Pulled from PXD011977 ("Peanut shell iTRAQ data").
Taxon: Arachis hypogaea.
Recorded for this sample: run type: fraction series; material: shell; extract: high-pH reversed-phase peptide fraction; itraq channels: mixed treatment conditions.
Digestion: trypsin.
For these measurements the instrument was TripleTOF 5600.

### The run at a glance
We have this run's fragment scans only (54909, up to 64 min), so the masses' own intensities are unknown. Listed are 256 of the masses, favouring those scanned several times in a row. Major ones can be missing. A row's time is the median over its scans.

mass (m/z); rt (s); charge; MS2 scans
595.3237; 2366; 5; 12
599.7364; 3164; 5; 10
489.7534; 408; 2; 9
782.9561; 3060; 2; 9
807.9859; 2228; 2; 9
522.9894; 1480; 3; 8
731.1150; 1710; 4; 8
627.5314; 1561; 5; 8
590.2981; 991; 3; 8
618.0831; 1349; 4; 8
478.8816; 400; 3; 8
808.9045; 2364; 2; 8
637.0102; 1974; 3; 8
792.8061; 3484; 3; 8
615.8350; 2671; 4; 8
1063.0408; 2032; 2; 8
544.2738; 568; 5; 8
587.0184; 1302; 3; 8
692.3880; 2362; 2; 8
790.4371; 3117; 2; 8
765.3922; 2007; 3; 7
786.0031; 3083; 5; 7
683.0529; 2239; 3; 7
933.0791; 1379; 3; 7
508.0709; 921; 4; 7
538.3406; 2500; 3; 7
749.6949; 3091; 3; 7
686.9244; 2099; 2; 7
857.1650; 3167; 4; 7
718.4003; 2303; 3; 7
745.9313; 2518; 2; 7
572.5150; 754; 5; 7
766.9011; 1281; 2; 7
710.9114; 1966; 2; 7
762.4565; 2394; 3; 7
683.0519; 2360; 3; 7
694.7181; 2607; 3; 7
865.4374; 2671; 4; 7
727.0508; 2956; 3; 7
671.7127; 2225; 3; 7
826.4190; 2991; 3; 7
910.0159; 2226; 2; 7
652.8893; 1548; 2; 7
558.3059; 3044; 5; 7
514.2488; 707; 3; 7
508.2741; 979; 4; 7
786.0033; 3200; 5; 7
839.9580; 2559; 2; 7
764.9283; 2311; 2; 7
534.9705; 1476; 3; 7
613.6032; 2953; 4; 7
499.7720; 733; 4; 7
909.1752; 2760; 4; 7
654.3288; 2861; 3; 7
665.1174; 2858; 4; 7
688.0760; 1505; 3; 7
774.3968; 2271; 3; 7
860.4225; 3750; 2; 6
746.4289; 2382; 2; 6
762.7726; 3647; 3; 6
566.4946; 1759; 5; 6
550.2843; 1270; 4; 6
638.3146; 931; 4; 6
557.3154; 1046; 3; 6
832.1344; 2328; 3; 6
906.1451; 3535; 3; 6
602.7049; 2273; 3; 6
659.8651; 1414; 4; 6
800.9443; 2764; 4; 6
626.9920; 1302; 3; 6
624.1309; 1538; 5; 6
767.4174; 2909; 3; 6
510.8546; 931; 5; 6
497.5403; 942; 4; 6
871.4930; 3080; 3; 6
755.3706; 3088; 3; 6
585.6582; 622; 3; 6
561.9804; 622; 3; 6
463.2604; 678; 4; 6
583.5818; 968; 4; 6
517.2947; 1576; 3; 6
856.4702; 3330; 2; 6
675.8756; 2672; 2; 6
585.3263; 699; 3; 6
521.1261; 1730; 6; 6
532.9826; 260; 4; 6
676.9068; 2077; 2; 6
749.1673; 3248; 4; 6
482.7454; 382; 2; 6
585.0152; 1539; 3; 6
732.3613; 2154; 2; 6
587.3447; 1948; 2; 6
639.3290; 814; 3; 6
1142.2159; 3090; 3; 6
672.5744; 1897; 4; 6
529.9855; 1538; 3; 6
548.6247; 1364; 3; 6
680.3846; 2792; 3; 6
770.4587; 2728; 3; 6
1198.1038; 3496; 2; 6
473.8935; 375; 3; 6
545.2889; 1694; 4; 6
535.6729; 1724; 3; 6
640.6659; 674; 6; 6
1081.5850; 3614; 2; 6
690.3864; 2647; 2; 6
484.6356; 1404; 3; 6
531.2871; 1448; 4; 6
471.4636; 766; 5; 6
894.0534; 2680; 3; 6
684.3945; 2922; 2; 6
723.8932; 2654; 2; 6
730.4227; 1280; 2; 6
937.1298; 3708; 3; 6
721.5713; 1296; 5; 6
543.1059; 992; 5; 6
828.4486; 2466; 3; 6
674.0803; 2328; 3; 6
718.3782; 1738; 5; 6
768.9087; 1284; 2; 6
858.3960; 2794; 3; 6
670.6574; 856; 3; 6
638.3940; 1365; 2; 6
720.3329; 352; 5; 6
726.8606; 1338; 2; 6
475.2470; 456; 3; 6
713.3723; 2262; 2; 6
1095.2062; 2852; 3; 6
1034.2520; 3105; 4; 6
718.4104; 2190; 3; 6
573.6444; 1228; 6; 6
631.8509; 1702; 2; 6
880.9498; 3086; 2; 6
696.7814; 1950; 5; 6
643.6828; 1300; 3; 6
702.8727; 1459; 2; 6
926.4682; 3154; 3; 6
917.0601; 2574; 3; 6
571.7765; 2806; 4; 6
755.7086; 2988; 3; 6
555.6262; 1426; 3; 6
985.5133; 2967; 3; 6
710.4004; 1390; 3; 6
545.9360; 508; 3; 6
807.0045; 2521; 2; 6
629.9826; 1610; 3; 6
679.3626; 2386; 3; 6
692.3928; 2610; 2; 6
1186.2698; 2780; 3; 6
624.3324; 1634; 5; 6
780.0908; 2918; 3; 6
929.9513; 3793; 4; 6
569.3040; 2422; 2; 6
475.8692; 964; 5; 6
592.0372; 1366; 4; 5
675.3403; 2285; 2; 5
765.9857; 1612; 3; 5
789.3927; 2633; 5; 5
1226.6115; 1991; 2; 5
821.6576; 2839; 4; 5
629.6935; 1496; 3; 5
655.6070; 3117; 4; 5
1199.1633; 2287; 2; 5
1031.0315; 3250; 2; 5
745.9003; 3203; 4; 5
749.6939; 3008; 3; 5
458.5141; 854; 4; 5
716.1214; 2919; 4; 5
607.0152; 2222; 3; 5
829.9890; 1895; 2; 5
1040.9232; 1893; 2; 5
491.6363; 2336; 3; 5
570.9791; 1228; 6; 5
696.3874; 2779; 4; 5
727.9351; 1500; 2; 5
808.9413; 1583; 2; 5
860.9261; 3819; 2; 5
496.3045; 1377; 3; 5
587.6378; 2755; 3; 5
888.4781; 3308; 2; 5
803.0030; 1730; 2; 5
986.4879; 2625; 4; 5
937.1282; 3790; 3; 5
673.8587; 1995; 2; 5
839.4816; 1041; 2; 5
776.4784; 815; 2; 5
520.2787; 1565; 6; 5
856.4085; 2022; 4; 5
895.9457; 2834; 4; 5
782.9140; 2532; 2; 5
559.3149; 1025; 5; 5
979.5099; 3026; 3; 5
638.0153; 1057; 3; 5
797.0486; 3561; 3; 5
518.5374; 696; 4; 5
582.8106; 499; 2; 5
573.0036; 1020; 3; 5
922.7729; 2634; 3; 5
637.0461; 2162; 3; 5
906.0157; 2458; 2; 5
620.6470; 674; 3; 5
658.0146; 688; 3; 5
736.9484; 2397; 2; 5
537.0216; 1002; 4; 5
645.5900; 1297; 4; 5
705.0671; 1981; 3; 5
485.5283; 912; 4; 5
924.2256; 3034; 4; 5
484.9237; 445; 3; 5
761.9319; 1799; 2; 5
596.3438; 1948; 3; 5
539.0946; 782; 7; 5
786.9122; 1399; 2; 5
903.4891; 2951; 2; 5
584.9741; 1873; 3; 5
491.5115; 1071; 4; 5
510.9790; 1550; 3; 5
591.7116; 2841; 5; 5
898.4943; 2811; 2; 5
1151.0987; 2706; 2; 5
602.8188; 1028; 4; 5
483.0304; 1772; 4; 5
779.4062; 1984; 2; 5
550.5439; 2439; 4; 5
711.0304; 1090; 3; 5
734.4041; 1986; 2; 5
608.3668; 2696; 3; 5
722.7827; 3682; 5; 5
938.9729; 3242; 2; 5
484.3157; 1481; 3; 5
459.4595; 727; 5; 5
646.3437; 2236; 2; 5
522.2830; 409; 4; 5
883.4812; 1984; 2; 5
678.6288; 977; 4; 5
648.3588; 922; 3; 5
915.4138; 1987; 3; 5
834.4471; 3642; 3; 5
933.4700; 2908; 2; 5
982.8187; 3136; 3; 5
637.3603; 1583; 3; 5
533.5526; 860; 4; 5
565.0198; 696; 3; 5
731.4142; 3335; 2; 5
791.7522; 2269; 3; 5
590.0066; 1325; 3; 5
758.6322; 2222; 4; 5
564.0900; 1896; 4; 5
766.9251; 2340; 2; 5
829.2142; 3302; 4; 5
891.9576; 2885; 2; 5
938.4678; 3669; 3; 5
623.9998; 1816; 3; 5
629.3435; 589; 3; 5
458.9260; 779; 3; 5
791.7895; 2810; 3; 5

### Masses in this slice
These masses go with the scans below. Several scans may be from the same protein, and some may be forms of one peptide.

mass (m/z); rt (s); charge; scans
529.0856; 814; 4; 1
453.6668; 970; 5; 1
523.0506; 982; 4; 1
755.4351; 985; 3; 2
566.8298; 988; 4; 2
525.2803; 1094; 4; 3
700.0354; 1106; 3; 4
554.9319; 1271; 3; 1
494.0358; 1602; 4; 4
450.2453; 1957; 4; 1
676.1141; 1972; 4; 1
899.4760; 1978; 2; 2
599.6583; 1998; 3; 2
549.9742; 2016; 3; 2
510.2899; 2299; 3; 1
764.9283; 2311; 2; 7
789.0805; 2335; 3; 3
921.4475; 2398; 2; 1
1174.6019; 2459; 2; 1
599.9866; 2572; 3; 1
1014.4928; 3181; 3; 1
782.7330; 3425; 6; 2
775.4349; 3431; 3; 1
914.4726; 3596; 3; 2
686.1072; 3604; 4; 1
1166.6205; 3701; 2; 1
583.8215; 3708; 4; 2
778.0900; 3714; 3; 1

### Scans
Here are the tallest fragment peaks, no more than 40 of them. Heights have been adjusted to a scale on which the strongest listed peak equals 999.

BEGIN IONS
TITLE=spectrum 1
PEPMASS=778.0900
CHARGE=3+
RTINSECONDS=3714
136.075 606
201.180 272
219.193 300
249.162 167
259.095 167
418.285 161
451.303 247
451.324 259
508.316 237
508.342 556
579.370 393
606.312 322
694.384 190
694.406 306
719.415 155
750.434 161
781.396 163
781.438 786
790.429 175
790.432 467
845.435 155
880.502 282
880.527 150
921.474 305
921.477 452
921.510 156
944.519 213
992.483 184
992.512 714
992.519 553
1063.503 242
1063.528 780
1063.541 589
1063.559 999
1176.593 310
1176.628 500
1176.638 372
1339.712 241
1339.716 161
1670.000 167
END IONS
Putative peptide: [iTRAQ8plex]-WDIAMAAIYLVSDAGK[iTRAQ8plex]
Probability correct: 0.99
From: 2,4-dienoyl-CoA reductase [(3E)-enoyl-CoA-producing] (Ahy_B03g066338, A0A445A3R7)
Ion assignments: 451.324 (y1); 508.342 (y2); 579.370 (y3); 694.406 (y4); 781.438 (y5); 880.502 (y6); 921.510 (y15++); 606.312 (b2); 719.415 (b3); 790.432 (b4); 921.477 (b5); 992.519 (b6); 1063.559 (b7); 1176.638 (b8); 1339.712 (b9); 136.075 (immonium Y)

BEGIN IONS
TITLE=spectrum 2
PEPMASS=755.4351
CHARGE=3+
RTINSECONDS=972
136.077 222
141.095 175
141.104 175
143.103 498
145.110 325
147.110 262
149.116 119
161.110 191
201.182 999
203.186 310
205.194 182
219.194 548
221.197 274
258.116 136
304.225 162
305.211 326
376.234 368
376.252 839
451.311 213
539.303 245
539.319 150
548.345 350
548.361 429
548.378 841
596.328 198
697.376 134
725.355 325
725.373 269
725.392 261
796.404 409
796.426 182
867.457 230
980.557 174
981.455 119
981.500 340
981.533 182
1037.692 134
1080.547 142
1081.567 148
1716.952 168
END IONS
Putative peptide: [iTRAQ8plex]-AYGEAANVFGK[iTRAQ8plex]PK[iTRAQ8plex]
Probability correct: 0.99
From: 23 kDa subunit of oxygen evolving system of photosystem II (Ahy_A07g031437, A0A445C3V2)
Ion assignments: 451.311 (y1); 548.378 (y2); 1037.692 (y4); 376.252 (b1); 539.319 (b2); 596.328 (b3); 725.373 (b4); 796.404 (b5); 867.457 (b6); 981.500 (b7); 1080.547 (b8); 1716.952 (b11); 136.077 (immonium Y); 305.211 (cleaved tag)

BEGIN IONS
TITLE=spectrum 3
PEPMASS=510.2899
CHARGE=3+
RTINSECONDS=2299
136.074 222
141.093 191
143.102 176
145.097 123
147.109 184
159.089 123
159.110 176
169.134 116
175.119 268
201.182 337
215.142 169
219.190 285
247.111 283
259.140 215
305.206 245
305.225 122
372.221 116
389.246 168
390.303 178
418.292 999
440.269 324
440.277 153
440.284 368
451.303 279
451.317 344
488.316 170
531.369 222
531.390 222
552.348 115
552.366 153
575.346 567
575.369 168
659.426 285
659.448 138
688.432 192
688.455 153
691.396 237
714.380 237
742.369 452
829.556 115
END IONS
Putative peptide: [iTRAQ8plex]-Q[Ammonia-loss]YYVLSVLTR
Probability correct: 0.70
Alternatives: another sequence or form 0.30
From: 23 kDa subunit of oxygen evolving system of photosystem II (Ahy_A07g031437, A0A445C3V2), if the peptide is right
Ion assignments: 175.119 (y1); 389.246 (y3); 488.316 (y4); 575.346 (y5); 688.432 (y6); 742.369 (b3); 259.140 (y2-NH3); 372.221 (y3-NH3); 714.380 (a3); 136.074 (immonium Y)

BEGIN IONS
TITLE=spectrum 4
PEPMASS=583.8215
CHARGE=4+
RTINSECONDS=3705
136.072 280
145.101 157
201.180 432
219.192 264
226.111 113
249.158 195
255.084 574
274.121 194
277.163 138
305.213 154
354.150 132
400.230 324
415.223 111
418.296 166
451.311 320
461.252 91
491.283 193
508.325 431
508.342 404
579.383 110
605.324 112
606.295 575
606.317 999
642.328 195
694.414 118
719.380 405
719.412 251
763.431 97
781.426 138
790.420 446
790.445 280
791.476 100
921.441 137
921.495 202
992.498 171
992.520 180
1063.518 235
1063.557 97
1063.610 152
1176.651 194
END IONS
Same neutral mass as scan 1, at another charge and at about the same time. Recurring here: that scan's b5, b6, b7, b8, y2, y3, y4 and y5.
Putative peptide: [iTRAQ8plex]-WDIAMAAIYLVSDAGK[iTRAQ8plex]
Probability correct: 0.99
From: 2,4-dienoyl-CoA reductase [(3E)-enoyl-CoA-producing] (Ahy_B03g066338, A0A445A3R7)
Ion assignments: 451.311 (y1); 508.342 (y2); 579.383 (y3); 694.414 (y4); 781.426 (y5); 491.283 (b1); 606.317 (b2); 719.412 (b3); 790.445 (b4); 921.495 (b5); 992.520 (b6); 1063.557 (b7); 1176.651 (b8); 763.431 (y5-H2O); 274.121 (internal AMA); 415.223 (internal LVSD); 305.213 (cleaved tag)

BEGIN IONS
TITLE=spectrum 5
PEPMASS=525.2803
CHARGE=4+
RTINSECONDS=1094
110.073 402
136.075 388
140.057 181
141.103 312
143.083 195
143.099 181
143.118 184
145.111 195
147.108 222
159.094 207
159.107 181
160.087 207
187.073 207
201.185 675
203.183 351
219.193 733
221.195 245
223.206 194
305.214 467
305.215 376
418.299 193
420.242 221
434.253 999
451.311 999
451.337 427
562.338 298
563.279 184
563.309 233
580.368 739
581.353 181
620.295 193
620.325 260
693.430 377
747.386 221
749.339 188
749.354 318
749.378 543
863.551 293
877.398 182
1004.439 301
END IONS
Putative peptide: [iTRAQ8plex]-EEGEEGSAAAGLLEK[iTRAQ8plex]
Probability correct: 0.90
From: RanBD1 domain-containing protein (Ahy_B09g099282, A0A444XUA6)
Ion assignments: 451.311 (y1); 580.368 (y2); 863.551 (y5); 434.253 (b1); 620.325 (b3); 749.354 (b4); 1004.439 (b7-H2O); 305.214 (cleaved tag)

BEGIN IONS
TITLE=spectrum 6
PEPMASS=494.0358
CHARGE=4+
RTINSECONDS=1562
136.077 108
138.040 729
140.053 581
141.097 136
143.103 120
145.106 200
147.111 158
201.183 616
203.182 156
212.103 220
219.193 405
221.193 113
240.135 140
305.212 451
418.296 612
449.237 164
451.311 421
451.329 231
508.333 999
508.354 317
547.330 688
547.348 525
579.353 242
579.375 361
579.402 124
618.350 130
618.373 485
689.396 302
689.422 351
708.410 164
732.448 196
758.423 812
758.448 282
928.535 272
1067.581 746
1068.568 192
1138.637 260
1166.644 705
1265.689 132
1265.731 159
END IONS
Putative peptide: [iTRAQ8plex]-LMVAPGHRVEQK[iTRAQ8plex]
Probability correct: 0.40
Alternatives: another sequence or form 0.60
From: Cytochrome P450 (Ahy_A03g012607, A0A445DTU3), if the peptide is right
Ion assignments: 451.311 (y1); 579.375 (y2); 708.410 (y3); 418.296 (b1); 1166.644 (b8); 1265.731 (b9); 689.396 (b10-NH3++); 305.212 (cleaved tag)

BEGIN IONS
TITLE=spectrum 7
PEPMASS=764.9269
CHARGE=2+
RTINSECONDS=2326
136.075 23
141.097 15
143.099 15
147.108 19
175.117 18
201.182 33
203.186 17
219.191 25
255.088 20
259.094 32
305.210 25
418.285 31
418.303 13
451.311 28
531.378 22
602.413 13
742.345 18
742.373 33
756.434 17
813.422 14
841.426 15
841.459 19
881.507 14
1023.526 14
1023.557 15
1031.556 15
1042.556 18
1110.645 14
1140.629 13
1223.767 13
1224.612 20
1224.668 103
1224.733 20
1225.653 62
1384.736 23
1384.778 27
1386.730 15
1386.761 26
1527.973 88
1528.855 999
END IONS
Putative peptide: [iTRAQ8plex]-Q[Ammonia-loss]YYVLSVLTR
Probability correct: 0.40
Alternatives: another sequence or form 0.60
From: 23 kDa subunit of oxygen evolving system of photosystem II (Ahy_A07g031437, A0A445C3V2), if the peptide is right
Ion assignments: 175.117 (y1); 742.373 (b3); 841.426 (b4); 1140.629 (b7); 1023.557 (b6-H2O); 756.434 (p-NH3++); 136.075 (immonium Y); 305.210 (cleaved tag)

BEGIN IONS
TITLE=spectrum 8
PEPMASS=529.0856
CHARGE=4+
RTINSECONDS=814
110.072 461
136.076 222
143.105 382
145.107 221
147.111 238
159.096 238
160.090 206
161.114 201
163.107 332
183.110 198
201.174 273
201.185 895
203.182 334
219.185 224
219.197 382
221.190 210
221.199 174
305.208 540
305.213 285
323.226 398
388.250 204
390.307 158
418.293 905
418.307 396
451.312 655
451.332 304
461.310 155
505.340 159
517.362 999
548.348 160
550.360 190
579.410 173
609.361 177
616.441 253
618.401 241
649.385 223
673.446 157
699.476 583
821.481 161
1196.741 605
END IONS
Putative peptide: [iTRAQ8plex]-LVVTVTPTDK[iTRAQ8plex]K[iTRAQ8plex]
Probability correct: 0.99
From: 23 kDa subunit of oxygen evolving system of photosystem II (Ahy_A07g031437, A0A445C3V2)
Ion assignments: 451.312 (y1); 550.360 (y4++); 1196.741 (y5); 418.293 (b1); 517.362 (b2); 616.441 (b3); 699.476 (b4-H2O); 390.307 (a1); 305.213 (cleaved tag)

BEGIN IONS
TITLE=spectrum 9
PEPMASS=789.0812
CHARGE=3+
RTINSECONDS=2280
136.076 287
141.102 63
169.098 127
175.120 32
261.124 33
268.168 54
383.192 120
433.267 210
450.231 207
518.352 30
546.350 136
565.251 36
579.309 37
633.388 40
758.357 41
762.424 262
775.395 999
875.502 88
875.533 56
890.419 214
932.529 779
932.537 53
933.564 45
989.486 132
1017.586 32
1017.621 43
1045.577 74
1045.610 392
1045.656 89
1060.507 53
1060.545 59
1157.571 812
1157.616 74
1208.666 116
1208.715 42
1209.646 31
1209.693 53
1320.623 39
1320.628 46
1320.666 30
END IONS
Putative peptide: [iTRAQ8plex]-QISELGIYPAVDPLDSTSR
Probability correct: 0.99
From: ATP synthase subunit beta (Ahy_B09g099922, A0A444XW75)
Ion assignments: 175.120 (y1); 450.231 (y4); 565.251 (y5); 775.395 (y7); 890.419 (y8); 989.486 (y9); 1060.545 (y10); 1157.571 (y11); 1320.628 (y12); 433.267 (b1); 546.350 (b2); 633.388 (b3); 762.424 (b4); 875.502 (b5); 932.537 (b6); 1045.610 (b7); 1208.666 (b8); 758.357 (y7-NH3); 518.352 (a2); 1017.621 (a7); 261.124 (internal YP); 383.192 (internal PAVD); 136.076 (immonium Y)

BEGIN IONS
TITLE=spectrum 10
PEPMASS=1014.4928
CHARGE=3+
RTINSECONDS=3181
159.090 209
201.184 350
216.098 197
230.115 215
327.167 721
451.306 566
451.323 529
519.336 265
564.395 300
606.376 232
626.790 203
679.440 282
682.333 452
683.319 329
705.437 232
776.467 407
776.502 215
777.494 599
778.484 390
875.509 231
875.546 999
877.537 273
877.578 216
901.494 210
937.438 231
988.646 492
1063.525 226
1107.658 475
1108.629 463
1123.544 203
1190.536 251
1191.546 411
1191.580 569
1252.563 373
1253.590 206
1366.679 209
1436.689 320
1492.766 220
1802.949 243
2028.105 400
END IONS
Putative peptide: [iTRAQ8plex]-DFDPTGWELALVTTPSTDISSVN[Deamidated]DR
Probability correct: 0.20
Alternatives: [iTRAQ8plex]-DFDPTGWELALVTTPSTDISSVNDR picked at isotope +1 0.05; another sequence or form 0.75
From: ENTH domain-containing protein (Ahy_B03g061920, A0A444ZSD6), if the peptide is right
Ion assignments, taking the likeliest candidate: 1191.546 (y11); 682.333 (b3); 1123.544 (b7); 1252.563 (b8); 1436.689 (b10); 159.090 (immonium W)

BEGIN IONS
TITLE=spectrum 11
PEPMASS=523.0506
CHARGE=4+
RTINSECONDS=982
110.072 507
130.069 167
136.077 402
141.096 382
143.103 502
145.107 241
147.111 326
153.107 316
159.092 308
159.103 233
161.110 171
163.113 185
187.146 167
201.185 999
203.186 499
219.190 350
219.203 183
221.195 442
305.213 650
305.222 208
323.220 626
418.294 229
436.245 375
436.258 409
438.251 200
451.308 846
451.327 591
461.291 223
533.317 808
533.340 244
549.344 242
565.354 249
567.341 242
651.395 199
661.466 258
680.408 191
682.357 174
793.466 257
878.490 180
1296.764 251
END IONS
Putative peptide: [iTRAQ8plex]-LDFPSK[iTRAQ8plex]PMNK[iTRAQ8plex]
Probability correct: 0.90
From: Monocopper oxidase-like protein (Ahy_A05g021734, A0A445CYA9)
Ion assignments: 451.327 (y1); 565.354 (y2); 793.466 (y4); 418.294 (b1); 533.317 (b2); 1296.764 (b6); 305.213 (cleaved tag)

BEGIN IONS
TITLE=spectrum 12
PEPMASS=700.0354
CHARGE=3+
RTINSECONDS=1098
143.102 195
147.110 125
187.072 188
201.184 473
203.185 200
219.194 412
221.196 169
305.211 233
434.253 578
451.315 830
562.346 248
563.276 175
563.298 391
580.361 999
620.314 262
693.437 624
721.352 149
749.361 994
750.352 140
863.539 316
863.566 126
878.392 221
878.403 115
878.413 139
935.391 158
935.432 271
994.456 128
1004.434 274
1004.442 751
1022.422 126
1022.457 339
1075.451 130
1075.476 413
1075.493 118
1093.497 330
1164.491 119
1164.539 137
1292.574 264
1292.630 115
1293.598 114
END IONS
Same neutral mass as scan 5, in a different charge state and at about the same time. Shared peaks include scan 5's b1, b3, b4, y1, y2 and y5.
Putative peptide: [iTRAQ8plex]-EEGEEGSAAAGLLEK[iTRAQ8plex]
Probability correct: 0.99
From: RanBD1 domain-containing protein (Ahy_B09g099282, A0A444XUA6)
Ion assignments: 451.315 (y1); 580.361 (y2); 693.437 (y3); 863.539 (y5); 434.253 (b1); 563.298 (b2); 620.314 (b3); 749.361 (b4); 878.403 (b5); 935.432 (b6); 1022.457 (b7); 1093.497 (b8); 1164.539 (b9); 1292.574 (b11); 562.346 (y2-H2O); 1004.442 (b7-H2O); 1075.493 (b8-H2O); 994.456 (a7); 187.072 (internal EG); 305.211 (cleaved tag)

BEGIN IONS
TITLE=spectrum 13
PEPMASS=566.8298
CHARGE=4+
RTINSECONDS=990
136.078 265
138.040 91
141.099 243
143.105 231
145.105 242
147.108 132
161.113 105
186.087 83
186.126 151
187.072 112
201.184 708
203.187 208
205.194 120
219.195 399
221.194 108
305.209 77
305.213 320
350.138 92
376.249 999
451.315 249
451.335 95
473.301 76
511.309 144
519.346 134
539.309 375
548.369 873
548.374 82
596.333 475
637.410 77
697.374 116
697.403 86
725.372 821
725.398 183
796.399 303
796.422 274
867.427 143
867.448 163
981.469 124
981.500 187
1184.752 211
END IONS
The same neutral mass as scan 2, at another charge and at about the same time. Recurring here: that scan's b2, b3, b4, b5, b6, b7, y1 and y2.
Putative peptide: [iTRAQ8plex]-AYGEAANVFGK[iTRAQ8plex]PK[iTRAQ8plex]
Probability correct: 0.99
From: 23 kDa subunit of oxygen evolving system of photosystem II (Ahy_A07g031437, A0A445C3V2)
Ion assignments: 451.315 (y1); 548.369 (y2); 519.346 (y4++); 1184.752 (y5); 376.249 (b1); 539.309 (b2); 596.333 (b3); 725.372 (b4); 796.422 (b5); 867.448 (b6); 981.500 (b7); 511.309 (a2); 186.087 (internal AN); 187.072 (internal GE); 136.078 (immonium Y); 305.213 (cleaved tag)

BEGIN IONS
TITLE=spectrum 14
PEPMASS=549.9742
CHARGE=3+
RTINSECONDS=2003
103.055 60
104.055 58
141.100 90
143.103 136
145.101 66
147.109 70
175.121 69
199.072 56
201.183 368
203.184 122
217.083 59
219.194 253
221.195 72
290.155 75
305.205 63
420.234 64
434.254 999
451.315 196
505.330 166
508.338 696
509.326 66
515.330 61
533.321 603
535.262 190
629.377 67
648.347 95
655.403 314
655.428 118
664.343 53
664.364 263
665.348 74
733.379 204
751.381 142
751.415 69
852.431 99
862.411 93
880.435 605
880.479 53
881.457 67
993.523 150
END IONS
Putative peptide: [iTRAQ8plex]-EVMSELFGK[iTRAQ8plex]
Probability correct: 0.99
From: Pyruvate dehydrogenase E1 component subunit alpha (Ahy_B02g057704, A0A445ACP5)
Ion assignments: 451.315 (y1); 508.338 (y2); 655.403 (y3); 434.254 (b1); 533.321 (b2); 664.364 (b3); 880.435 (b5); 993.523 (b6); 733.379 (b4-H2O); 505.330 (a2); 199.072 (internal SE-H2O); 217.083 (internal SE); 104.055 (immonium M)

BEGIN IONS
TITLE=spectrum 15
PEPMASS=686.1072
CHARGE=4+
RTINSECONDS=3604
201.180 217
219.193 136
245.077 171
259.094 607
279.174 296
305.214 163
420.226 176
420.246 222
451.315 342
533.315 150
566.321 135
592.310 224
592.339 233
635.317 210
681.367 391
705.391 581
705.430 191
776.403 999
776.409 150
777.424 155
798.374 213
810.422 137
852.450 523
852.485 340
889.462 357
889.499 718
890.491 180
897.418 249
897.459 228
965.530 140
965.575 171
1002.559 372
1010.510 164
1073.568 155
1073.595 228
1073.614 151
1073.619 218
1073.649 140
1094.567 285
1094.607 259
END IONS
Putative peptide: [iTRAQ8plex]-N[Deamidated]LQDIIAILGMDELSEDDK[iTRAQ8plex]
Probability correct: 0.95
From: ATP synthase subunit beta (Ahy_B09g099922, A0A444XW75)
Ion assignments: 451.315 (y1); 681.367 (y3); 810.422 (y4); 897.459 (y5); 420.246 (b1); 533.315 (b2); 776.409 (b4); 889.499 (b5); 1002.559 (b6); 1073.614 (b7); 305.214 (cleaved tag)

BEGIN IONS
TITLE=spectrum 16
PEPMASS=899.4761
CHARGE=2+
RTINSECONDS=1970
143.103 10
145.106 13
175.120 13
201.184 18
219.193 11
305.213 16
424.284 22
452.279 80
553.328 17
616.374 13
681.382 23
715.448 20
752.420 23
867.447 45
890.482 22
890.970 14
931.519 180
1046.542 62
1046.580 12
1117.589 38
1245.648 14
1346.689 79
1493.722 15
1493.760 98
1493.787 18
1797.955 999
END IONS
Putative peptide: [iTRAQ8plex]-FTQAN[Deamidated]SEVSALLGR
Probability correct: 0.99
From: ATP synthase subunit beta (Ahy_B09g099922, A0A444XW75)
Ion assignments: 175.120 (y1); 616.374 (y6); 715.448 (y7); 931.519 (y9); 1046.542 (y10); 1117.589 (y11); 1245.648 (y12); 1346.689 (y13); 452.279 (b1); 553.328 (b2); 681.382 (b3); 752.420 (b4); 867.447 (b5); 424.284 (a1); 890.482 (p-H2O++); 890.970 (p-NH3++); 1797.955 (p); 305.213 (cleaved tag)

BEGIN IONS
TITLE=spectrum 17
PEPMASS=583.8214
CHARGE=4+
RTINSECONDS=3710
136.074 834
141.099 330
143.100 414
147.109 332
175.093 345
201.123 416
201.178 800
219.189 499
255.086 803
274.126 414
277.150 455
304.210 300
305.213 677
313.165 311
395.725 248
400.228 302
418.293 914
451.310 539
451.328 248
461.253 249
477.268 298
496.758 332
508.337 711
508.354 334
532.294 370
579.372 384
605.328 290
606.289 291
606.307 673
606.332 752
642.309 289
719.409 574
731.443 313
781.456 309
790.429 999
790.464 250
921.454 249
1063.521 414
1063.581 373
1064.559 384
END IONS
Same precursor as scan 4 and at about the same time. The peaks in common include scan 4's b2, b3, b4, y1, y2 and y3.
Putative peptide: [iTRAQ8plex]-WDIAMAAIYLVSDAGK[iTRAQ8plex]
Probability correct: 0.90
From: 2,4-dienoyl-CoA reductase [(3E)-enoyl-CoA-producing] (Ahy_B03g066338, A0A445A3R7)
Ion assignments: 451.310 (y1); 508.337 (y2); 579.372 (y3); 461.253 (y15++++); 606.307 (b2); 719.409 (b3); 790.429 (b4); 921.454 (b5); 136.074 (immonium Y)

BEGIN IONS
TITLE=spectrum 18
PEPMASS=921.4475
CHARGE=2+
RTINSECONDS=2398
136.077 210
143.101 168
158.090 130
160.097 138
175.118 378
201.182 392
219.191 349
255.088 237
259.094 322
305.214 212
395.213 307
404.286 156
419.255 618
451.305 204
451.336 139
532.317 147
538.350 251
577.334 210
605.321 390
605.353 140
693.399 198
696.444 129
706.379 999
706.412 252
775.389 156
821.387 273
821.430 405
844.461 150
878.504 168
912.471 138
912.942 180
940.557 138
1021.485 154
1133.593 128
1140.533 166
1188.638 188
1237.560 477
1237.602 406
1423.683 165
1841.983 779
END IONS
Putative peptide: [iTRAQ8plex]-NWPGFDN[Deamidated]ALAFER
Probability correct: 0.98
From: XS domain-containing protein (Ahy_A03g011363, A0A445DQL1)
Ion assignments: 175.118 (y1); 706.379 (y6); 821.430 (y7); 1140.533 (y10); 1237.602 (y11); 1423.683 (y12); 419.255 (b1); 1021.485 (b6); 158.090 (y1-NH3); 577.334 (a2); 912.471 (p-H2O++); 912.942 (p-NH3++); 305.214 (cleaved tag)

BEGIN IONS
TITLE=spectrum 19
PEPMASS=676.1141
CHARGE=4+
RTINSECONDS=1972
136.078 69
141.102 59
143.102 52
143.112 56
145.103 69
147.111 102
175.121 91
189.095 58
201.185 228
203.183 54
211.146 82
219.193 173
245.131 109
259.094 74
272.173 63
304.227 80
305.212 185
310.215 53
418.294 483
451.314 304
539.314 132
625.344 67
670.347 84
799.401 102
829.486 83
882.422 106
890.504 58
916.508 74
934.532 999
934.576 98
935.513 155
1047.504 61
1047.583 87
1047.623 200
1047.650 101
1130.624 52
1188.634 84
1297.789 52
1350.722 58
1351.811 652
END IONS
Putative peptide: [iTRAQ8plex]-SFMETFQEVAESQK[iTRAQ8plex]K[iTRAQ8plex]
Probability correct: 0.90
From: RanBD1 domain-containing protein (Ahy_B09g099282, A0A444XUA6)
Ion assignments: 451.314 (y1); 539.314 (b2); 670.347 (b3); 799.401 (b4); 1047.504 (b6); 882.422 (b5-H2O); 305.212 (cleaved tag)

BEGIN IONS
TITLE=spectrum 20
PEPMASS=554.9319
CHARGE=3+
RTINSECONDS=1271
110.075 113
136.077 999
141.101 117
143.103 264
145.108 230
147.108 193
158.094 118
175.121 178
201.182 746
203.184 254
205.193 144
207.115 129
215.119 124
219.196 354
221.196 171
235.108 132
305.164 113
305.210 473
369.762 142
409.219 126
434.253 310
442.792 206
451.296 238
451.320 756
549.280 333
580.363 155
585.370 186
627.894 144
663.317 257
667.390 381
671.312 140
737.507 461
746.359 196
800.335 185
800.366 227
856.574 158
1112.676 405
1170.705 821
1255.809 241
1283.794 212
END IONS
Putative peptide: [iTRAQ8plex]-EDNTVEDFSFR
Probability correct: 0.99
From: Protein DCL (Ahy_B06g085710, A0A444YVE1)
Ion assignments: 175.121 (y1); 409.219 (y3); 671.312 (y5); 800.366 (y6); 434.253 (b1); 549.280 (b2); 663.317 (b3); 158.094 (y1-NH3); 305.164 (y2-NH3); 746.359 (b4-H2O); 305.210 (cleaved tag)

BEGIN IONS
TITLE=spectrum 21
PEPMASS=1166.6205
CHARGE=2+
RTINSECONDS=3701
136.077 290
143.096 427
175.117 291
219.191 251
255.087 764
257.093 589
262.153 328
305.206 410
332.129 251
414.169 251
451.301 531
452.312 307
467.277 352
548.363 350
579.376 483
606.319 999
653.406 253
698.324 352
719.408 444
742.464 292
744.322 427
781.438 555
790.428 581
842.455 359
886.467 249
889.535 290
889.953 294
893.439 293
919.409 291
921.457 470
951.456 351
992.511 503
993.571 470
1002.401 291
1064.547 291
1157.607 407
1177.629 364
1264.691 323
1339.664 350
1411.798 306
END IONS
The same neutral mass as scan 1, at another charge and at about the same time. Shared peaks include that scan's b2, b3, b4, b6, y3 and y5.
Putative peptide: [iTRAQ8plex]-WDIAMAAIYLVSDAGK[iTRAQ8plex]
Probability correct: 0.90
From: 2,4-dienoyl-CoA reductase [(3E)-enoyl-CoA-producing] (Ahy_B03g066338, A0A445A3R7)
Ion assignments: 579.376 (y3); 781.438 (y5); 993.571 (y7); 1411.798 (y11); 606.319 (b2); 719.408 (b3); 790.428 (b4); 992.511 (b6); 136.077 (immonium Y)

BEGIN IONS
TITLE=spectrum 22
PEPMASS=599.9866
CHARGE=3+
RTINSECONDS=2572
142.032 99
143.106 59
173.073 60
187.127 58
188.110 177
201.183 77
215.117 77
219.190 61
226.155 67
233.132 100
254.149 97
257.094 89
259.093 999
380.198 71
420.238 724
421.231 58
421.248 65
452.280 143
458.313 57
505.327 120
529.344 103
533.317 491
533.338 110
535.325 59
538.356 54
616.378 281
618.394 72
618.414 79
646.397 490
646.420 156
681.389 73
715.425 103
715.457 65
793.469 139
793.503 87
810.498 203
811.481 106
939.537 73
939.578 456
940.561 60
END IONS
Same neutral mass as scan 16, in a different charge state, but 10 min later. The peaks in common include that scan's b1, b3, y6 and y7.
Putative peptide: [iTRAQ8plex]-FTQAN[Deamidated]SEVSALLGR
Probability correct: 0.70
Alternatives: [iTRAQ8plex]-FTQANSEVSALLGR picked at isotope +1 0.10; another sequence or form 0.20
From: ATP synthase subunit beta (Ahy_B09g099922, A0A444XW75), if the peptide is right
Ion assignments, taking the likeliest candidate: 458.313 (y4); 529.344 (y5); 616.378 (y6); 715.457 (y7); 452.280 (b1); 681.389 (b3); 215.117 (y2-NH3); 535.325 (b2-H2O)

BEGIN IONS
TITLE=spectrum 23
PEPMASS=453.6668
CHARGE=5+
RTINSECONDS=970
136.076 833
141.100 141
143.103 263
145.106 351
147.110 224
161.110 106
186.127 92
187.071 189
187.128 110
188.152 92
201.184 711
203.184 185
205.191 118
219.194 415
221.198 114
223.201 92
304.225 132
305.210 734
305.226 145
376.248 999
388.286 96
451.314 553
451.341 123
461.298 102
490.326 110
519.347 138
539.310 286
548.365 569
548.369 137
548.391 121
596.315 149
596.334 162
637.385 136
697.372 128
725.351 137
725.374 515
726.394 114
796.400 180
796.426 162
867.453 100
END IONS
Same neutral mass as scan 13, in a different charge state and at about the same time. Recurring here: that scan's b1, b2, b3, b4, b6, y1, y2 and y4++.
Putative peptide: [iTRAQ8plex]-AYGEAANVFGK[iTRAQ8plex]PK[iTRAQ8plex]
Probability correct: 0.99
From: 23 kDa subunit of oxygen evolving system of photosystem II (Ahy_A07g031437, A0A445C3V2)
Ion assignments: 451.314 (y1); 548.369 (y2); 519.347 (y4++); 376.248 (b1); 539.310 (b2); 596.334 (b3); 725.374 (b4); 867.453 (b6); 136.076 (immonium Y); 305.210 (cleaved tag)

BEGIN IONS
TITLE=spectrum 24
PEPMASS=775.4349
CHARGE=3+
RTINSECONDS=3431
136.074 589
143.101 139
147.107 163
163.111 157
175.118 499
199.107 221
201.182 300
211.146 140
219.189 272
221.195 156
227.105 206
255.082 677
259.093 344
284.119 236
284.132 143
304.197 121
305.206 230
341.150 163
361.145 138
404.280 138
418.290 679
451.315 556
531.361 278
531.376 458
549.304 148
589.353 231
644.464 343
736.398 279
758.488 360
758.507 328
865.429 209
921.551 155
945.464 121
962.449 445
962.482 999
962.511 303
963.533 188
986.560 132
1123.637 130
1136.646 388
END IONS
Putative peptide: [iTRAQ8plex]-LLLNYTNLIPEGLYLDR
Probability correct: 0.99
From: ABC1 atypical kinase-like domain-containing protein (Ahy_B10g106113, A0A444X9V4)
Ion assignments: 175.118 (y1); 736.398 (y6); 865.429 (y7); 962.482 (y8); 418.290 (b1); 531.376 (b2); 644.464 (b3); 758.507 (b4); 921.551 (b5); 1136.646 (b7); 945.464 (y8-NH3); 284.119 (internal PEG); 136.074 (immonium Y)

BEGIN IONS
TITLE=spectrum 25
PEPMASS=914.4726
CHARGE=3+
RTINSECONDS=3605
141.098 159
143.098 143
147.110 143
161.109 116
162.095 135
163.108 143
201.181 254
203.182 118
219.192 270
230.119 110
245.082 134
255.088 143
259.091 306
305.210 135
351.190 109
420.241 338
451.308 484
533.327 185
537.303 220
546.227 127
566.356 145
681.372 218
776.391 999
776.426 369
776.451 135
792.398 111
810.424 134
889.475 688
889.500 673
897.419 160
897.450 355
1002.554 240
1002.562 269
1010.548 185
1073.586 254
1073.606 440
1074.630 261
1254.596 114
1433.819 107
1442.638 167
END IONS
Same neutral mass as scan 15, at another charge and at about the same time. Recurring here: that scan's b1, b2, b5, b6, b7, y3, y4 and y5.
Putative peptide: [iTRAQ8plex]-N[Deamidated]LQDIIAILGMDELSEDDK[iTRAQ8plex]
Probability correct: 0.99
From: ATP synthase subunit beta (Ahy_B09g099922, A0A444XW75)
Ion assignments: 566.356 (y2); 681.372 (y3); 810.424 (y4); 897.450 (y5); 1010.548 (y6); 1254.596 (y8); 1442.638 (y10); 420.241 (b1); 533.327 (b2); 889.500 (b5); 1002.562 (b6); 1073.606 (b7); 792.398 (y4-H2O)

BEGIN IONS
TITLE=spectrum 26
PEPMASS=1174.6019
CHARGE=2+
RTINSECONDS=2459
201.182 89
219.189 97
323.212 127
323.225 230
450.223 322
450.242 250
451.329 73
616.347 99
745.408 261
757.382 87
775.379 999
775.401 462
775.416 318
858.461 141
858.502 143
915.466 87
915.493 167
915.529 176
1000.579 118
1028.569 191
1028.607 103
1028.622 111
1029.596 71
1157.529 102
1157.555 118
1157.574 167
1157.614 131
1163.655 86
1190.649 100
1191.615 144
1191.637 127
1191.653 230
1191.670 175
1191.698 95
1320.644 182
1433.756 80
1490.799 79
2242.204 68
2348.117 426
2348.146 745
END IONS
Putative peptide: [iTRAQ8plex]-Q[Ammonia-loss]ISELGIYPAVDPLDSTSR
Probability correct: 0.35
Alternatives: another sequence or form 0.65
From: ATP synthase subunit beta (Ahy_B09g099922, A0A444XW75), if the peptide is right
Ion assignments: 450.223 (y4); 775.401 (y7); 1157.574 (y11); 1320.644 (y12); 1433.756 (y13); 745.408 (b4); 858.502 (b5); 915.493 (b6); 1028.607 (b7); 1191.653 (b8); 757.382 (y7-H2O)

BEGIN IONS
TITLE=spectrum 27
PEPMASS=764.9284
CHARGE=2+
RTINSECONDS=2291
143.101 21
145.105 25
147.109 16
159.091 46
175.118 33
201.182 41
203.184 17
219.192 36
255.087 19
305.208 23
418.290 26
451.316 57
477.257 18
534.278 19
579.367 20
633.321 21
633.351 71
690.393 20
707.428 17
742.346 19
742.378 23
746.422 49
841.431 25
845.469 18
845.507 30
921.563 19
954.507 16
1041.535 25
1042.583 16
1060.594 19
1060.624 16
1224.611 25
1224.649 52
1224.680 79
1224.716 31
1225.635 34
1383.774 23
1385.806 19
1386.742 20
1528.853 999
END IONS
Putative peptide: [iTRAQ8plex]-Q[Ammonia-loss]YYVLSVLTR
Probability correct: 0.35
Alternatives: another sequence or form 0.65
From: 23 kDa subunit of oxygen evolving system of photosystem II (Ahy_A07g031437, A0A445C3V2), if the peptide is right
Ion assignments: 175.118 (y1); 742.378 (b3); 841.431 (b4); 954.507 (b5); 1041.535 (b6); 1528.853 (p); 305.208 (cleaved tag)

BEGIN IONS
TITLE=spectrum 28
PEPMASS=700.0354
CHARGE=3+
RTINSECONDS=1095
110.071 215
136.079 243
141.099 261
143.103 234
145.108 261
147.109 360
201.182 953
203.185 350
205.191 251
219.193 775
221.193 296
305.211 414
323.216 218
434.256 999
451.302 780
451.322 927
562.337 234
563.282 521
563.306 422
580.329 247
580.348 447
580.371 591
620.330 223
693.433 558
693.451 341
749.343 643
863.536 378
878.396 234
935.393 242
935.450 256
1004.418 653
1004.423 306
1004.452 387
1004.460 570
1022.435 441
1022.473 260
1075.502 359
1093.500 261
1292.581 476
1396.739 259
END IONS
The same precursor as scan 12 and at about the same time. Recurring here: that scan's b6, b7, b8, b11, y1, y2, y3 and y5.
Putative peptide: [iTRAQ8plex]-EEGEEGSAAAGLLEK[iTRAQ8plex]
Probability correct: 0.99
From: RanBD1 domain-containing protein (Ahy_B09g099282, A0A444XUA6)
Ion assignments: 451.322 (y1); 580.371 (y2); 693.451 (y3); 863.536 (y5); 434.256 (b1); 563.306 (b2); 620.330 (b3); 878.396 (b5); 935.450 (b6); 1022.473 (b7); 1093.500 (b8); 1292.581 (b11); 1004.452 (b7-H2O); 1075.502 (b8-H2O)

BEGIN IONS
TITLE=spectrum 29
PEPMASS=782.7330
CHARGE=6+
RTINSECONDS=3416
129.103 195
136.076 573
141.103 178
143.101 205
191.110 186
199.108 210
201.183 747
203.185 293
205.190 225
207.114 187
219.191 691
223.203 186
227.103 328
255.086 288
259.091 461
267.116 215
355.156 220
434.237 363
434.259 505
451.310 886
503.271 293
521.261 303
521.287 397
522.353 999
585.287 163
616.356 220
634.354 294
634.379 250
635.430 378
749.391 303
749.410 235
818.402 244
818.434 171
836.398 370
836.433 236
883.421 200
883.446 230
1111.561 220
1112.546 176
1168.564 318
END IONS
Putative peptide: [iTRAQ8plex]-ESIN[Deamidated]SFQGVLDGK[iTRAQ8plex]YDDLPEQSFYMVGGIEEVIAK[iTRAQ8plex]
Probability correct: 0.90
From: ATP synthase subunit beta (Ahy_B09g099922, A0A444XW75)
Ion assignments: 451.310 (y1); 522.353 (y2); 635.430 (y3); 434.259 (b1); 521.287 (b2); 634.379 (b3); 749.391 (b4); 836.433 (b5); 1111.561 (b7); 1168.564 (b8); 503.271 (b2-H2O); 616.356 (b3-H2O); 818.434 (b5-H2O); 199.108 (internal PE-CO); 227.103 (internal PE); 259.091 (internal EE); 136.076 (immonium Y)

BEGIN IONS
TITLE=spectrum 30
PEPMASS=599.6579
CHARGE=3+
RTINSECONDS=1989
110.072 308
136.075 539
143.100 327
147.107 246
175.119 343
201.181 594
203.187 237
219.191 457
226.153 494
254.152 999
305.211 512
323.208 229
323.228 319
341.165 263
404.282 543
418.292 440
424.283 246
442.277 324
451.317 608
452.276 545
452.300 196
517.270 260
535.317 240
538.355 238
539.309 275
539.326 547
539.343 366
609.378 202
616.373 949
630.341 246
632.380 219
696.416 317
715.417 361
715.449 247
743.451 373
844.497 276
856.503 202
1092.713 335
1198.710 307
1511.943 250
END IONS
Against scan 16, this peptide measures about 0.99 Da lighter. The peaks in common include scan 16's b1, y1, y6 and y7.
Putative peptide: [iTRAQ8plex]-FTQANSEVSALLGR
Probability correct: 0.90
From: ATP synthase subunit beta (Ahy_B09g099922, A0A444XW75)
Ion assignments: 175.119 (y1); 616.373 (y6); 715.449 (y7); 844.497 (y8); 452.276 (b1); 535.317 (b2-H2O); 424.283 (a1); 305.211 (cleaved tag)

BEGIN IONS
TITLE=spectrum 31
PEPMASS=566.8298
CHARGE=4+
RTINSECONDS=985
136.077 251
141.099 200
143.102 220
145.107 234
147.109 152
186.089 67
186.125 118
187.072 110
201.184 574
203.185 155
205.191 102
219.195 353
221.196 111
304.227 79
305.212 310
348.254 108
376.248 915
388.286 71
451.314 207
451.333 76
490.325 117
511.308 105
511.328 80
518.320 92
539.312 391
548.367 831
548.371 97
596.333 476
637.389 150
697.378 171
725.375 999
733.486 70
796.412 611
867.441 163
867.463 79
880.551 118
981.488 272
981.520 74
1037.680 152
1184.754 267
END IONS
Same precursor as scan 13 and at about the same time. The peaks in common include scan 13's b3, b4, b5, b6, b7, y1, y2 and y5.
Putative peptide: [iTRAQ8plex]-AYGEAANVFGK[iTRAQ8plex]PK[iTRAQ8plex]
Probability correct: 0.99
From: 23 kDa subunit of oxygen evolving system of photosystem II (Ahy_A07g031437, A0A445C3V2)
Ion assignments: 451.314 (y1); 548.371 (y2); 1037.680 (y4); 1184.754 (y5); 376.248 (b1); 539.312 (b2); 596.333 (b3); 725.375 (b4); 796.412 (b5); 867.441 (b6); 981.488 (b7); 348.254 (a1); 697.378 (a4); 187.072 (internal GE); 490.325 (internal GK[iTRAQ8plex]); 136.077 (immonium Y); 305.212 (cleaved tag)

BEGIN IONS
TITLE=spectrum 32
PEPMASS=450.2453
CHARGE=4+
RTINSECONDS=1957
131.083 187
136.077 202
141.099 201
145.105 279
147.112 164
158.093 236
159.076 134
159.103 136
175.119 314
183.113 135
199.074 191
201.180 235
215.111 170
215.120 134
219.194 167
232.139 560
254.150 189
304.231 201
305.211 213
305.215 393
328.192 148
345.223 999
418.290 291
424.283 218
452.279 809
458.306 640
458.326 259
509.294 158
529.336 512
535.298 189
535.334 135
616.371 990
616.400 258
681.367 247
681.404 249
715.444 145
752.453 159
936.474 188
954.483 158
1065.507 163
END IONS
Putative peptide: [iTRAQ8plex]-FTQAN[Deamidated]SEVSALLGR
Probability correct: 0.45
Alternatives: [iTRAQ8plex]-FTQANSEVSALLGR picked at isotope +1 0.45; [iTRAQ8plex]-FTQ[Deamidated]ANSEVSALLGR 0.05
From: ATP synthase subunit beta (Ahy_B09g099922, A0A444XW75)
Ion assignments, taking the likeliest candidate: 175.119 (y1); 232.139 (y2); 345.223 (y3); 458.306 (y4); 616.371 (y6); 715.444 (y7); 452.279 (b1); 954.483 (b6); 158.093 (y1-NH3); 215.111 (y2-NH3); 936.474 (b6-H2O); 1065.507 (b7-H2O); 424.283 (a1); 159.076 (internal SA); 305.211 (cleaved tag)

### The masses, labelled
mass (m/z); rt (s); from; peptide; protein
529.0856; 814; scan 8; [iTRAQ8plex]-LVVTVTPTDK[iTRAQ8plex]K[iTRAQ8plex]; 23 kDa subunit of oxygen evolving system of photosystem II (A0A445C3V2)
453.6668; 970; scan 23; [iTRAQ8plex]-AYGEAANVFGK[iTRAQ8plex]PK[iTRAQ8plex]; 23 kDa subunit of oxygen evolving system of photosystem II (A0A445C3V2)
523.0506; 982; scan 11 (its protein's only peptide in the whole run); [iTRAQ8plex]-LDFPSK[iTRAQ8plex]PMNK[iTRAQ8plex]; Monocopper oxidase-like protein (A0A445CYA9) (rests on one peptide)
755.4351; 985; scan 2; [iTRAQ8plex]-AYGEAANVFGK[iTRAQ8plex]PK[iTRAQ8plex]; 23 kDa subunit of oxygen evolving system of photosystem II (A0A445C3V2)
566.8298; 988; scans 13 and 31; [iTRAQ8plex]-AYGEAANVFGK[iTRAQ8plex]PK[iTRAQ8plex]; 23 kDa subunit of oxygen evolving system of photosystem II (A0A445C3V2)
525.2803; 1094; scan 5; [iTRAQ8plex]-EEGEEGSAAAGLLEK[iTRAQ8plex]; RanBD1 domain-containing protein (A0A444XUA6)
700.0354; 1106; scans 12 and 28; [iTRAQ8plex]-EEGEEGSAAAGLLEK[iTRAQ8plex]; RanBD1 domain-containing protein (A0A444XUA6)
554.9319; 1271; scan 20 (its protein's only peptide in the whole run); [iTRAQ8plex]-EDNTVEDFSFR; Protein DCL (A0A444YVE1) (rests on one peptide)
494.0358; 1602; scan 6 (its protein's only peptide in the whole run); [iTRAQ8plex]-LMVAPGHRVEQK[iTRAQ8plex] (only a guess); Cytochrome P450 (A0A445DTU3), if the peptide is right (rests on one peptide)
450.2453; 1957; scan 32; [iTRAQ8plex]-FTQAN[Deamidated]SEVSALLGR (modification uncertain); ATP synthase subunit beta (A0A444XW75)
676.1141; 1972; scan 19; [iTRAQ8plex]-SFMETFQEVAESQK[iTRAQ8plex]K[iTRAQ8plex]; RanBD1 domain-containing protein (A0A444XUA6)
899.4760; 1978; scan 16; [iTRAQ8plex]-FTQAN[Deamidated]SEVSALLGR; ATP synthase subunit beta (A0A444XW75)
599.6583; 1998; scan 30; [iTRAQ8plex]-FTQANSEVSALLGR; ATP synthase subunit beta (A0A444XW75)
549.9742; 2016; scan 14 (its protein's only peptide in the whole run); [iTRAQ8plex]-EVMSELFGK[iTRAQ8plex]; Pyruvate dehydrogenase E1 component subunit alpha (A0A445ACP5) (rests on one peptide)
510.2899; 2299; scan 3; [iTRAQ8plex]-Q[Ammonia-loss]YYVLSVLTR (uncertain); 23 kDa subunit of oxygen evolving system of photosystem II (A0A445C3V2), if the peptide is right
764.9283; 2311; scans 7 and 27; [iTRAQ8plex]-Q[Ammonia-loss]YYVLSVLTR (only a guess); 23 kDa subunit of oxygen evolving system of photosystem II (A0A445C3V2), if the peptide is right
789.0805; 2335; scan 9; [iTRAQ8plex]-QISELGIYPAVDPLDSTSR; ATP synthase subunit beta (A0A444XW75)
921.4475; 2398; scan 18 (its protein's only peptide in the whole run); [iTRAQ8plex]-NWPGFDN[Deamidated]ALAFER; XS domain-containing protein (A0A445DQL1) (rests on one peptide)
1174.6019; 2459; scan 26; [iTRAQ8plex]-Q[Ammonia-loss]ISELGIYPAVDPLDSTSR (only a guess); ATP synthase subunit beta (A0A444XW75), if the peptide is right
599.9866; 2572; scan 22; [iTRAQ8plex]-FTQAN[Deamidated]SEVSALLGR (uncertain); ATP synthase subunit beta (A0A444XW75), if the peptide is right
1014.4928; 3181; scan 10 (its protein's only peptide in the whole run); [iTRAQ8plex]-DFDPTGWELALVTTPSTDISSVN[Deamidated]DR (only a guess); ENTH domain-containing protein (A0A444ZSD6), if the peptide is right (rests on one peptide)
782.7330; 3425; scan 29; [iTRAQ8plex]-ESIN[Deamidated]SFQGVLDGK[iTRAQ8plex]YDDLPEQSFYMVGGIEEVIAK[iTRAQ8plex]; ATP synthase subunit beta (A0A444XW75)
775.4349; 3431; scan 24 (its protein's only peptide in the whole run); [iTRAQ8plex]-LLLNYTNLIPEGLYLDR; ABC1 atypical kinase-like domain-containing protein (A0A444X9V4) (rests on one peptide)
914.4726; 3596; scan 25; [iTRAQ8plex]-N[Deamidated]LQDIIAILGMDELSEDDK[iTRAQ8plex]; ATP synthase subunit beta (A0A444XW75)
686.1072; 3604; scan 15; [iTRAQ8plex]-N[Deamidated]LQDIIAILGMDELSEDDK[iTRAQ8plex]; ATP synthase subunit beta (A0A444XW75)
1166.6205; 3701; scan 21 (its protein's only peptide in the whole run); [iTRAQ8plex]-WDIAMAAIYLVSDAGK[iTRAQ8plex]; 2,4-dienoyl-CoA reductase [(3E)-enoyl-CoA-producing] (A0A445A3R7) (rests on one peptide)
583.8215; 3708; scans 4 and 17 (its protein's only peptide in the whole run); [iTRAQ8plex]-WDIAMAAIYLVSDAGK[iTRAQ8plex]; 2,4-dienoyl-CoA reductase [(3E)-enoyl-CoA-producing] (A0A445A3R7) (rests on one peptide)
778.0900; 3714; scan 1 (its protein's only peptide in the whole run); [iTRAQ8plex]-WDIAMAAIYLVSDAGK[iTRAQ8plex]; 2,4-dienoyl-CoA reductase [(3E)-enoyl-CoA-producing] (A0A445A3R7) (rests on one peptide)

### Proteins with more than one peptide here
- Scans 2, 8, 13, 23 and 31: 2 peptides of 23 kDa subunit of oxygen evolving system of photosystem II (Ahy_A07g031437, A0A445C3V2). These scans cover residues 74-86 and 132-142 of its 278 residues. Scans 3, 7 and 27 may belong here too.
- Scans 5, 12, 19 and 28: 2 peptides of RanBD1 domain-containing protein (Ahy_B09g099282, A0A444XUA6). These scans cover residues 147-176 of its 218 residues.
- Scans 9, 15, 16, 25, 29, 30 and 32: 4 peptides of ATP synthase subunit beta (Ahy_B09g099922, A0A444XW75). These scans cover residues 352-365, 429-447, 474-492 and 527-560 of its 570 residues. Scans 22 and 26 may belong here too.